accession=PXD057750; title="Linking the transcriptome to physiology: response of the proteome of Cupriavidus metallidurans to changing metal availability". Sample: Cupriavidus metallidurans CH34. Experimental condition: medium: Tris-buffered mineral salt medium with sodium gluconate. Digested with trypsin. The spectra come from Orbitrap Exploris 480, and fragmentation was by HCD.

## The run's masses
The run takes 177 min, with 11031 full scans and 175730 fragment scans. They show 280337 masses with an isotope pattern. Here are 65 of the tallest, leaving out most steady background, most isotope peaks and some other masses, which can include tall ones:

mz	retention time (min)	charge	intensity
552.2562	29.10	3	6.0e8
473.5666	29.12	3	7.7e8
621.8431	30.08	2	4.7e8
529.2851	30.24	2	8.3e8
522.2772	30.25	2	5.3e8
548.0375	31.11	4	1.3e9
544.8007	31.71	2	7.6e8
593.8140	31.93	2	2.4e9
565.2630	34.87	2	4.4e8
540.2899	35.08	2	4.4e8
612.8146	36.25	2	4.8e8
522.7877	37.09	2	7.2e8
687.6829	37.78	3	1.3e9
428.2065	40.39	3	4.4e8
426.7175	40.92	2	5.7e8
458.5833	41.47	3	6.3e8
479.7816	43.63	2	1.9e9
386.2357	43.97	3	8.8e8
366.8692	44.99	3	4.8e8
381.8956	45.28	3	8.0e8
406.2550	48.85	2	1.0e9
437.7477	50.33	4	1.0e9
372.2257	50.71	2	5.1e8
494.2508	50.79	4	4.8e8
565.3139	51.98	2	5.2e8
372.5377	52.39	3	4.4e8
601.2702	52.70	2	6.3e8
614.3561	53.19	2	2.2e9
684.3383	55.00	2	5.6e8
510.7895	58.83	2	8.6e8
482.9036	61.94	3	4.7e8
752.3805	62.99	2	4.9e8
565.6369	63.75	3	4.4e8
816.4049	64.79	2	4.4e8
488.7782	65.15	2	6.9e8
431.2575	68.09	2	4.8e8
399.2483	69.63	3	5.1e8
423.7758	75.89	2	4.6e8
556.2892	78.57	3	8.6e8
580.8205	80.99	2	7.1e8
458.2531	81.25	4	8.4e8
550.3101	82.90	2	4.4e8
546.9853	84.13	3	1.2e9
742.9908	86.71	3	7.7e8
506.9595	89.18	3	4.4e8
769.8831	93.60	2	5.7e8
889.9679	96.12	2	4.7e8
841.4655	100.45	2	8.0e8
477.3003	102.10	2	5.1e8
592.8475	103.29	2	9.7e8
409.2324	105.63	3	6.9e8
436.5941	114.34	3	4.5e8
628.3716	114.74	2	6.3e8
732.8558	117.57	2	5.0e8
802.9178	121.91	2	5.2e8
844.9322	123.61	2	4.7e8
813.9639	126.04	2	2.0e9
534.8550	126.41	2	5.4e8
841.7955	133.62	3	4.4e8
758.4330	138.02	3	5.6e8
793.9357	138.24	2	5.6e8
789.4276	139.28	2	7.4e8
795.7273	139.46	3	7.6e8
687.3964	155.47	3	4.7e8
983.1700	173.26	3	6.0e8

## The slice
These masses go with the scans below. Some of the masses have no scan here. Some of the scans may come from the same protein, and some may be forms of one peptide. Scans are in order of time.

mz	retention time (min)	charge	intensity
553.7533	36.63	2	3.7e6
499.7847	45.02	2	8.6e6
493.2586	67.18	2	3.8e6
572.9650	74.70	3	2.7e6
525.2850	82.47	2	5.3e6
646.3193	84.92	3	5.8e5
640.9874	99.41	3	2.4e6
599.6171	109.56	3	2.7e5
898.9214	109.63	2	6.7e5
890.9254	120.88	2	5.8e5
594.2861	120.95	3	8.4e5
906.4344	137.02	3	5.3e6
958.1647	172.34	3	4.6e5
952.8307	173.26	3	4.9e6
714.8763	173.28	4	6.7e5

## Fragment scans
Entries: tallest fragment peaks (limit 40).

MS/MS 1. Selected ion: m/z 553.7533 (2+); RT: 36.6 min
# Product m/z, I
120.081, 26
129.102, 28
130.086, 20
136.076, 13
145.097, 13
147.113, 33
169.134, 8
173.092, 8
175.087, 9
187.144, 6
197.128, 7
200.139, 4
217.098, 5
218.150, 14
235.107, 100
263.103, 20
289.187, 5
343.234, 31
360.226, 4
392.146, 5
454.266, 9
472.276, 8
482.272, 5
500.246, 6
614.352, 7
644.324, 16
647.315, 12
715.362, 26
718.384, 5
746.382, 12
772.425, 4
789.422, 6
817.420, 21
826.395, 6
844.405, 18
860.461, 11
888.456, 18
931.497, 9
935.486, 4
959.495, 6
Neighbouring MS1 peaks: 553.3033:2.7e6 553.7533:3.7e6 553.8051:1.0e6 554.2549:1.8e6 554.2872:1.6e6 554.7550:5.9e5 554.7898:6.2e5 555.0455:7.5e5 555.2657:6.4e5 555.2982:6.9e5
Best hit: DFEAGDEPVK
Match probability: 99%
Peaks accounted for: 120.081 -> imm. F; 129.102 -> y1-H2O+; 130.086 -> y1-NH3+; 147.113 -> y1+; 169.134 -> int(PV-CO); 197.128 -> int(PV); 235.107 -> a2+; 263.103 -> b2+; 343.234 -> y3+; 392.146 -> b3+; 454.266 -> y4-H2O+; 472.276 -> y4+; 644.324 -> y6+; 715.362 -> y7+; 826.395 -> y8-H2O+; 844.405 -> y8+

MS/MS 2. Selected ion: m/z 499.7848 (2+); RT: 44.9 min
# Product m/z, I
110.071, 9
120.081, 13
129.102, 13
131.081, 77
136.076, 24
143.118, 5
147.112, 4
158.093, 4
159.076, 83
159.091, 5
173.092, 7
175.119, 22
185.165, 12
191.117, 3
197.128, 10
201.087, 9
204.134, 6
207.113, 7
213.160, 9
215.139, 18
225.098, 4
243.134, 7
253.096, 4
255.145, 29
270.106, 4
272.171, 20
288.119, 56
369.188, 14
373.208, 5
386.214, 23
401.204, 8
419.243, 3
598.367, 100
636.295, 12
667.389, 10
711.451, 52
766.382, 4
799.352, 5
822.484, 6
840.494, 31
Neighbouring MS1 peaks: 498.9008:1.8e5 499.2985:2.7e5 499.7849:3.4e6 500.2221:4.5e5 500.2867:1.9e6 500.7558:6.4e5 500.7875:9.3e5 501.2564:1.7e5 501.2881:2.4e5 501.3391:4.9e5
Best hit: SAEIVINPR
Match probability: 99%
Peaks accounted for: 131.081 -> a2+; 158.093 -> y1-NH3+; 159.076 -> b2+; 173.092 -> int(AE-CO); 175.119 -> y1+; 185.165 -> int(IV-CO); 201.087 -> int(AE); 213.160 -> int(IV); 215.139 -> int(EI-CO); 243.134 -> int(EI); 255.145 -> y2-NH3+; 270.106 -> b3-H2O+; 272.171 -> y2+; 288.119 -> b3+; 369.188 -> y3-NH3+; 373.208 -> a4+; 386.214 -> y3+; 401.204 -> b4+; 598.367 -> y5+; 711.451 -> y6+; 822.484 -> y7-H2O+; 840.494 -> y7+

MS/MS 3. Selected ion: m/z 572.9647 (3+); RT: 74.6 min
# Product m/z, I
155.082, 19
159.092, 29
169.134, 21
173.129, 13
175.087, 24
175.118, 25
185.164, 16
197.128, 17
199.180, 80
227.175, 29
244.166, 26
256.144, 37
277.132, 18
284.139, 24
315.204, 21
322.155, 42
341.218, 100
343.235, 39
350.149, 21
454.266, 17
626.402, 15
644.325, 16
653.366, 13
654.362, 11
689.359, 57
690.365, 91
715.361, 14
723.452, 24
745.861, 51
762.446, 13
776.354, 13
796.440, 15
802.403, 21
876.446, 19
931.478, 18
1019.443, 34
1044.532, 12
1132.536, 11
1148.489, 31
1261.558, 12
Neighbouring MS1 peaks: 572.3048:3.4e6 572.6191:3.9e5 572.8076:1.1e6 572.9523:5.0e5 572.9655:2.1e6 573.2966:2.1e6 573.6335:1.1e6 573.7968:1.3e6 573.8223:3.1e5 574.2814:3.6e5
Against scan 1, the neutral mass is about 610.38 Da heavier. Shared peaks include that scan's y3+, y6+ and y7+.
Best hit: LLIDRDFEAGDEPVK
Match probability: 90%
Peaks accounted for: 199.180 -> a2+; 227.175 -> b2+; 343.235 -> y3+; 454.266 -> y4-H2O+; 644.325 -> y6+; 715.361 -> y7+; 745.861 -> y13++; 802.403 -> y14++

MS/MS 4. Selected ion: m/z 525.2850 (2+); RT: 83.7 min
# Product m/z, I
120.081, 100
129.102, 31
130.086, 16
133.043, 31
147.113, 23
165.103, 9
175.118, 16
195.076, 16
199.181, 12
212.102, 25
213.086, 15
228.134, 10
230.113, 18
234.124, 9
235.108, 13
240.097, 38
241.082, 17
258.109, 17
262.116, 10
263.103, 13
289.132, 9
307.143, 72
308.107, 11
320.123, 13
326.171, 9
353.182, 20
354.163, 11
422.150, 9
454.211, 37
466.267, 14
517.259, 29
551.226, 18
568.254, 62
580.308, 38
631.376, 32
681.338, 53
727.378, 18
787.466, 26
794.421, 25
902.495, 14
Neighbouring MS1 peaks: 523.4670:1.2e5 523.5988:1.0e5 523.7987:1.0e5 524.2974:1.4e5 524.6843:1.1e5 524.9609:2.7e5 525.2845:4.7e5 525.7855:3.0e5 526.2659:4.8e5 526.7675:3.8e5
Best hit: FDGVTLLER
Match probability: 99%
Peaks accounted for: 120.081 -> imm. F; 175.118 -> y1+; 235.108 -> a2+; 263.103 -> b2+; 320.123 -> b3+; 631.376 -> y5+; 787.466 -> y7+; 902.495 -> y8+

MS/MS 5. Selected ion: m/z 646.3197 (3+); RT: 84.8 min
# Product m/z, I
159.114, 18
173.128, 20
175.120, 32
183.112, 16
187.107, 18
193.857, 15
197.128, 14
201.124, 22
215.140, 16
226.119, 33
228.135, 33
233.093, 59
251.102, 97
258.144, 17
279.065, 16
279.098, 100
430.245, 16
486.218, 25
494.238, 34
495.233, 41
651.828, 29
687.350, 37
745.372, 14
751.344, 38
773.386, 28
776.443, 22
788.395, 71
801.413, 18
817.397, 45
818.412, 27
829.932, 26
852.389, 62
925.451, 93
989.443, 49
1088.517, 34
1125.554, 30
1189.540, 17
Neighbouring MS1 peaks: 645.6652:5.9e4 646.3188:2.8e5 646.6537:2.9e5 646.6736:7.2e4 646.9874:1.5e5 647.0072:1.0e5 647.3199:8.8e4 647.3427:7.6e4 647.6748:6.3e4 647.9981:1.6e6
Best hit: YDLGSVLTVHTAADAM[Oxidation]TR
Match probability: 99%
Peaks accounted for: 159.114 -> int(SV-CO); 173.128 -> int(TV-CO); 175.120 -> y1+; 183.112 -> int(TV-H2O); 187.107 -> int(SV); 197.128 -> int(LT-H2O); 201.124 -> int(TV); 215.140 -> int(LT); 251.102 -> a2+; 258.144 -> int(LGS); 279.098 -> b2+; 430.245 -> y4-CH4SO+; 486.218 -> y9-H2O++; 494.238 -> y4+; 495.233 -> y9++; 651.828 -> y12++; 751.344 -> y7+; 773.386 -> y15++; 788.395 -> y8-CH4SO+; 829.932 -> y16++; 852.389 -> y8+; 925.451 -> y9-CH4SO+; 989.443 -> y9+; 1088.517 -> y10+; 1189.540 -> y11+

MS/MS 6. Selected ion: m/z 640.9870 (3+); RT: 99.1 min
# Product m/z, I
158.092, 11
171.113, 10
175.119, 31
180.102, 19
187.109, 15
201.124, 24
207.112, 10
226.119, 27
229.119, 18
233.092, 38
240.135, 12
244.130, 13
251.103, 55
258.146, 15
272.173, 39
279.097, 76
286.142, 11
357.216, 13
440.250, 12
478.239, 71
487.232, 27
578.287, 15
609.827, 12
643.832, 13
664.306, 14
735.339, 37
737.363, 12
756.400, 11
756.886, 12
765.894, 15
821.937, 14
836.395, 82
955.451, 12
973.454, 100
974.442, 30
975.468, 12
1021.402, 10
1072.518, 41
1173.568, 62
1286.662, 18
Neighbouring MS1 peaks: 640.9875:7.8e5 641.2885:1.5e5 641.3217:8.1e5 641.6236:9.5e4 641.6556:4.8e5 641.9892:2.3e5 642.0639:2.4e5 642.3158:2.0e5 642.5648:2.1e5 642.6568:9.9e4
Compared with scan 5, this peptide measures about 16.00 Da lighter. The peaks in common include scan 5's b2+ and y1+. Moved by the same mass, divided by the ion's charge: scan 5's y4+ to 478.239, y7+ to 735.339, y8+ to 836.395, y9+ to 973.454, y9++ to 487.232.
Best hit: YDLGSVLTVHTAADAMTR
Match probability: 99%
Peaks accounted for: 158.092 -> y1-NH3+; 171.113 -> int(LG); 175.119 -> y1+; 187.109 -> int(SV); 201.124 -> int(TV); 226.119 -> int(GSV-H2O); 229.119 -> int(DL); 240.135 -> int(LGS-H2O); 244.130 -> int(GSV); 251.103 -> a2+; 258.146 -> int(LGS); 279.097 -> b2+; 286.142 -> int(DLG); 357.216 -> int(LGSV); 478.239 -> y4+; 487.232 -> y9++; 578.287 -> y11-H2O++; 643.832 -> y12++; 664.306 -> y6+; 735.339 -> y7+; 756.400 -> y15-H2O++; 756.886 -> y15-NH3++; 821.937 -> y16++; 836.395 -> y8+; 955.451 -> y9-H2O+; 973.454 -> y9+; 1072.518 -> y10+; 1173.568 -> y11+; 1286.662 -> y12+

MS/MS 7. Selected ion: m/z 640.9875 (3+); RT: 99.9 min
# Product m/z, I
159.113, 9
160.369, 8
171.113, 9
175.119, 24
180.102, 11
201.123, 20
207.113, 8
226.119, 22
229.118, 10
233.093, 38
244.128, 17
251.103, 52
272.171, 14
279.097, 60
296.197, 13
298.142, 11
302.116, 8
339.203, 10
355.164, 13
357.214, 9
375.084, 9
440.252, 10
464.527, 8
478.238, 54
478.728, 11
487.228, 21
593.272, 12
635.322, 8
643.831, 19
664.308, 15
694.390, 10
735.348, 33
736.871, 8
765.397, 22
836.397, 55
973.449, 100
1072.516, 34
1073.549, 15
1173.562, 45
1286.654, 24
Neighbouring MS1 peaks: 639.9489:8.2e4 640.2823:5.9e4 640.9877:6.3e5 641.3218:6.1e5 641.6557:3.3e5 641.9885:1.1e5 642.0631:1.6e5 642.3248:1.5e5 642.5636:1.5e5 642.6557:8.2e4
Same precursor as scan 6. Shared peaks include that scan's y7+, y8+, y9+, y9++, y10+, y11+, y12+ and y12++.
Best hit: YDLGSVLTVHTAADAMTR
Match probability: 99%
Peaks accounted for: 171.113 -> int(LG); 175.119 -> y1+; 201.123 -> int(TV); 226.119 -> int(GSV-H2O); 229.118 -> int(DL); 233.093 -> int(MT); 244.128 -> int(GSV); 251.103 -> a2+; 279.097 -> b2+; 357.214 -> int(LGSV); 478.238 -> y4+; 487.228 -> y9++; 593.272 -> y5+; 635.322 -> parent-NH3+++; 643.831 -> y12++; 664.308 -> y6+; 735.348 -> y7+; 736.871 -> y14++; 765.397 -> y15++; 836.397 -> y8+; 973.449 -> y9+; 1072.516 -> y10+; 1173.562 -> y11+; 1286.654 -> y12+

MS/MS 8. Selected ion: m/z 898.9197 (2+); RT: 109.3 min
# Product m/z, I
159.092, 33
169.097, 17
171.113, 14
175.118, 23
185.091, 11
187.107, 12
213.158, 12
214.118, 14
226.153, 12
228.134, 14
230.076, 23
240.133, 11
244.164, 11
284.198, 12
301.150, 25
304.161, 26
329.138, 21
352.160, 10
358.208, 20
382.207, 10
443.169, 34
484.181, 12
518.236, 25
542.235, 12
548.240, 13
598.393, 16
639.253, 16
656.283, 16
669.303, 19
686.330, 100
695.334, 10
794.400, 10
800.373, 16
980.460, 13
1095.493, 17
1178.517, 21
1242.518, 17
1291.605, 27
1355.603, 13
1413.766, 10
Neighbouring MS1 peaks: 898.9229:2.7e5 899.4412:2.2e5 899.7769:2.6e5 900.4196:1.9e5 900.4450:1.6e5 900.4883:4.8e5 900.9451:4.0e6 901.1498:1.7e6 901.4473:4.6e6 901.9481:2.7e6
Best hit: GGDVLLM[Oxidation]DADVLYDER
Match probability: 99%
Peaks accounted for: 175.118 -> y1+; 230.076 -> b3+; 301.150 -> a4+; 304.161 -> y2+; 329.138 -> b4+; 548.240 -> y9++; 669.303 -> y11-H2O++; 695.334 -> y5+; 794.400 -> y6+; 980.460 -> y8+; 1095.493 -> y9+; 1242.518 -> y10+; 1291.605 -> y11-CH4SO+; 1355.603 -> y11+

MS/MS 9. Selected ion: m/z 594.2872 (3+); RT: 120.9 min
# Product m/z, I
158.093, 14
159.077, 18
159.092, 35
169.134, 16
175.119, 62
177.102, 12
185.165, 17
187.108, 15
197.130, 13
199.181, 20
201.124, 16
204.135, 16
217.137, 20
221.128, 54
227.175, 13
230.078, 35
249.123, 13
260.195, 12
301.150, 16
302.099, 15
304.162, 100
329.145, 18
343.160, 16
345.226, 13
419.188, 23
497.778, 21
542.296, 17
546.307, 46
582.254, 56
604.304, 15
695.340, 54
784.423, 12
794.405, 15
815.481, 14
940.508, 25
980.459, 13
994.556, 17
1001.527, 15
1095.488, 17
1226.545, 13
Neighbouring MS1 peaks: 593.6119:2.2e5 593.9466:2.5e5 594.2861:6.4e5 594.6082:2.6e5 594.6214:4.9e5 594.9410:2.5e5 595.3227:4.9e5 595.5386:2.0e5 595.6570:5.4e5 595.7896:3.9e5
Compared with scan 8, this peptide measures about 15.99 Da lighter. Recurring here: scan 8's b3+, b4+, y1+, y2+, y5+, y6+, y8+ and y9+. Moved by the same mass: scan 8's y10+ to 1226.545.
Best hit: GGDVLLMDADVLYDER
Match probability: 99%
Peaks accounted for: 158.093 -> y1-NH3+; 175.119 -> y1+; 199.181 -> int(LL-CO); 227.175 -> int(LL); 230.078 -> b3+; 301.150 -> a4+; 302.099 -> int(DAD); 304.162 -> y2+; 329.145 -> b4+; 419.188 -> y3+; 582.254 -> y4+; 695.340 -> y5+; 794.405 -> y6+; 980.459 -> y8+; 1095.488 -> y9+; 1226.545 -> y10+

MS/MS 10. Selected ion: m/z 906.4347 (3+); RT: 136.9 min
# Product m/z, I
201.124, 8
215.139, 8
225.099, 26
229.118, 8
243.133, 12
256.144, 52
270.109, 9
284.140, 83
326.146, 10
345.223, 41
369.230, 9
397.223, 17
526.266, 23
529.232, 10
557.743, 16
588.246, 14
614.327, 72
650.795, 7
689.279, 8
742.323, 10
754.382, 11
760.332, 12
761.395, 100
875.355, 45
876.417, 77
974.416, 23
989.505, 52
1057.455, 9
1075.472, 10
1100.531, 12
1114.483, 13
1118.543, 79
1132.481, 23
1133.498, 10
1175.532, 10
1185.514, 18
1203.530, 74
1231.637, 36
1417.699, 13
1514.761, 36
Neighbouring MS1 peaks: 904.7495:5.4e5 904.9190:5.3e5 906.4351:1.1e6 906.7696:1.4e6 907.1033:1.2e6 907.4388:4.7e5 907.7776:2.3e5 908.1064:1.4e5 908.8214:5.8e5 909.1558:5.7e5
Best hit: SHTFDTADVTGAPWIEIDFPGDVAR
Match probability: 99%
Peaks accounted for: 201.124 -> int(VT); 215.139 -> int(IE-CO); 225.099 -> b2+; 229.118 -> int(ID); 243.133 -> int(IE); 256.144 -> int(PW-CO); 270.109 -> int(PGD); 284.140 -> int(PW); 326.146 -> b3+; 345.223 -> y3+; 397.223 -> int(PWI); 526.266 -> int(PWIE); 529.232 -> b10-H2O++; 557.743 -> b11-H2O++; 588.246 -> b5+; 614.327 -> y6+; 650.795 -> b13++; 689.279 -> b6+; 742.323 -> b7-H2O+; 754.382 -> int(PWIEID); 760.332 -> b7+; 761.395 -> y7+; 875.355 -> b8+; 876.417 -> y8+; 974.416 -> b9+; 989.505 -> y9+; 1057.455 -> b10-H2O+; 1075.472 -> b10+; 1100.531 -> y10-H2O+; 1114.483 -> b11-H2O+; 1118.543 -> y10+; 1132.481 -> b11+; 1175.532 -> a12+; 1185.514 -> b12-H2O+; 1203.530 -> b12+; 1231.637 -> y11+; 1417.699 -> y12+; 1514.761 -> y13+

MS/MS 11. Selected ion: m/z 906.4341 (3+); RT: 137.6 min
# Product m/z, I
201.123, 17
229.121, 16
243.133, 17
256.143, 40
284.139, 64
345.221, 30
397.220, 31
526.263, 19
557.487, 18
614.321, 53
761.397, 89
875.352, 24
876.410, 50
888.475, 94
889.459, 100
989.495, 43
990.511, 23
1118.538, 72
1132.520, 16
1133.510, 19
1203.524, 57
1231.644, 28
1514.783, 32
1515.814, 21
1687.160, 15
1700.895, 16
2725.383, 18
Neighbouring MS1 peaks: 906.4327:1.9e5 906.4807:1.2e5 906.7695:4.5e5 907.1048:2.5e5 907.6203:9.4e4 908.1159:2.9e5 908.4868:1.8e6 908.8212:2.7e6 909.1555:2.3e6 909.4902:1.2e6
Same precursor as scan 10. Recurring here: that scan's y3+, y6+, y7+, y8+, y9+, y10+, y11+ and y13+.
Best hit: SHTFDTADVTGAPWIEIDFPGDVAR
Match probability: 90%
Peaks accounted for: 201.123 -> int(VT); 243.133 -> int(IE); 256.143 -> int(PW-CO); 284.139 -> int(PW); 345.221 -> y3+; 397.220 -> int(PWI); 526.263 -> int(PWIE); 614.321 -> y6+; 761.397 -> y7+; 875.352 -> b8+; 876.410 -> y8+; 989.495 -> y9+; 1118.538 -> y10+; 1203.524 -> b12+; 1231.644 -> y11+; 1514.783 -> y13+

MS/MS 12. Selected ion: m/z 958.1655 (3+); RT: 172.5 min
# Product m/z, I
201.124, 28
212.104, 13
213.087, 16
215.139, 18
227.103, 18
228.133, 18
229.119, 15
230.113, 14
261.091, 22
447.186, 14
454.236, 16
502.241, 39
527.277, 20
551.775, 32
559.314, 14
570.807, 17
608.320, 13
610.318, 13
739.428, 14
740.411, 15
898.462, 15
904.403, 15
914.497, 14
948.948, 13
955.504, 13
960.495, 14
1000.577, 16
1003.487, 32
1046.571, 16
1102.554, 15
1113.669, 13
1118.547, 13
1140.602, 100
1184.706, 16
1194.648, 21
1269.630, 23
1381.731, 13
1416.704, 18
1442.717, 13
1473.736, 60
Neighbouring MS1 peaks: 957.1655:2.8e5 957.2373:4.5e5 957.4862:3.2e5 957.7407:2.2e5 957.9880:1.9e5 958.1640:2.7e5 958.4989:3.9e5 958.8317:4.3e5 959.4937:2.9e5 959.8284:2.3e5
Best hit: M[Oxidation]LDAAGVTEVVLALGFEPEQVQAELAR
Match probability: 90%
Peaks accounted for: 201.124 -> int(VT); 227.103 -> int(EP); 228.133 -> int(QV); 229.119 -> int(LD); 447.186 -> b4+; 559.314 -> y5+; 570.807 -> y10++; 610.318 -> b7-CH4SO+; 904.403 -> b9+; 914.497 -> y8+; 1003.487 -> b10+; 1102.554 -> b11+; 1140.602 -> y10+; 1269.630 -> y11+; 1381.731 -> b14-H2O+; 1416.704 -> y12+; 1473.736 -> y13+

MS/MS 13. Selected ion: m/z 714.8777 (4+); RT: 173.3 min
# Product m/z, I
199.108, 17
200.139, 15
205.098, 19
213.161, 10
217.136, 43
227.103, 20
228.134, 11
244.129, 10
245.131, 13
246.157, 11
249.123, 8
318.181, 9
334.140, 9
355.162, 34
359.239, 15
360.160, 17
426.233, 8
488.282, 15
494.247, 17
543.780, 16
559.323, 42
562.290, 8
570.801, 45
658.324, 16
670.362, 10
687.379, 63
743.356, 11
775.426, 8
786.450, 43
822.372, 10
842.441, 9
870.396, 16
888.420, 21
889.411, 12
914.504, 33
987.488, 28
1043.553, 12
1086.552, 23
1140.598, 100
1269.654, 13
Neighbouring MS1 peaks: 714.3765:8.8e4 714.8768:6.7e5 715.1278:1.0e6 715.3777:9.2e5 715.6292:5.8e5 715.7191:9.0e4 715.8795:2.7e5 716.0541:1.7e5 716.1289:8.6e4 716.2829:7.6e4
Compared with scan 12, this peptide measures about 15.99 Da lighter. Recurring here: that scan's y5+, y8+, y10+, y10++ and y11+. Moved by the same mass: scan 12's b9+ to 888.420, b10+ to 987.488, b11+ to 1086.552.
Best hit: MLDAAGVTEVVLALGFEPEQVQAELAR
Match probability: 99%
Peaks accounted for: 199.108 -> int(EP-CO); 200.139 -> int(QV-CO); 205.098 -> int(GF); 213.161 -> int(VL); 217.136 -> a2+; 227.103 -> int(EP); 228.134 -> int(QV); 245.131 -> b2+; 246.157 -> y2+; 318.181 -> int(LGF); 334.140 -> int(GFE); 355.162 -> int(PEQ); 359.239 -> y3+; 360.160 -> b3+; 488.282 -> y4+; 559.323 -> y5+; 562.290 -> y10-NH3++; 570.801 -> y10++; 658.324 -> b7+; 670.362 -> y6-NH3+; 687.379 -> y6+; 786.450 -> y7+; 870.396 -> b9-H2O+; 888.420 -> b9+; 914.504 -> y8+; 987.488 -> b10+; 1043.553 -> y9+; 1086.552 -> b11+; 1140.598 -> y10+; 1269.654 -> y11+

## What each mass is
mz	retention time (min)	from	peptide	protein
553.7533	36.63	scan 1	DFEAGDEPVK	ADP-glucose pyrophosphorylase (Q1LME0)
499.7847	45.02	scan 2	SAEIVINPR	ADP-glucose pyrophosphorylase (Q1LME0)
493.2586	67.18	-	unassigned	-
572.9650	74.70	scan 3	LLIDRDFEAGDEPVK	ADP-glucose pyrophosphorylase (Q1LME0)
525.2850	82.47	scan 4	FDGVTLLER	ADP-glucose pyrophosphorylase (Q1LME0)
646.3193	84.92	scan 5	YDLGSVLTVHTAADAM[Oxidation]TR	ADP-glucose pyrophosphorylase (Q1LME0)
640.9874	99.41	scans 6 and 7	YDLGSVLTVHTAADAMTR	ADP-glucose pyrophosphorylase (Q1LME0)
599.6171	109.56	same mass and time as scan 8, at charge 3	GGDVLLM[Oxidation]DADVLYDER	ADP-glucose pyrophosphorylase (Q1LME0)
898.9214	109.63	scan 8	GGDVLLM[Oxidation]DADVLYDER	ADP-glucose pyrophosphorylase (Q1LME0)
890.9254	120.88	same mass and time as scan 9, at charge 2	GGDVLLMDADVLYDER	ADP-glucose pyrophosphorylase (Q1LME0)
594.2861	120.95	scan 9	GGDVLLMDADVLYDER	ADP-glucose pyrophosphorylase (Q1LME0)
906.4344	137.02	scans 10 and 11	SHTFDTADVTGAPWIEIDFPGDVAR	ADP-glucose pyrophosphorylase (Q1LME0)
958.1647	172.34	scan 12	M[Oxidation]LDAAGVTEVVLALGFEPEQVQAELAR	ADP-glucose pyrophosphorylase (Q1LME0)
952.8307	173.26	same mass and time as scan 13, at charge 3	MLDAAGVTEVVLALGFEPEQVQAELAR	ADP-glucose pyrophosphorylase (Q1LME0)
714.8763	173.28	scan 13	MLDAAGVTEVVLALGFEPEQVQAELAR	ADP-glucose pyrophosphorylase (Q1LME0)

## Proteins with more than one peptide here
- Scans 1, 2, 3, 4, 5, 6, 7, 8, 9, 10, 11, 12 and 13: 8 peptides of ADP-glucose pyrophosphorylase (Rmet_1807, Q1LME0). These scans cover residues 29-37, 41-67, 71-113, 127-141 and 211-235 of its 251 residues.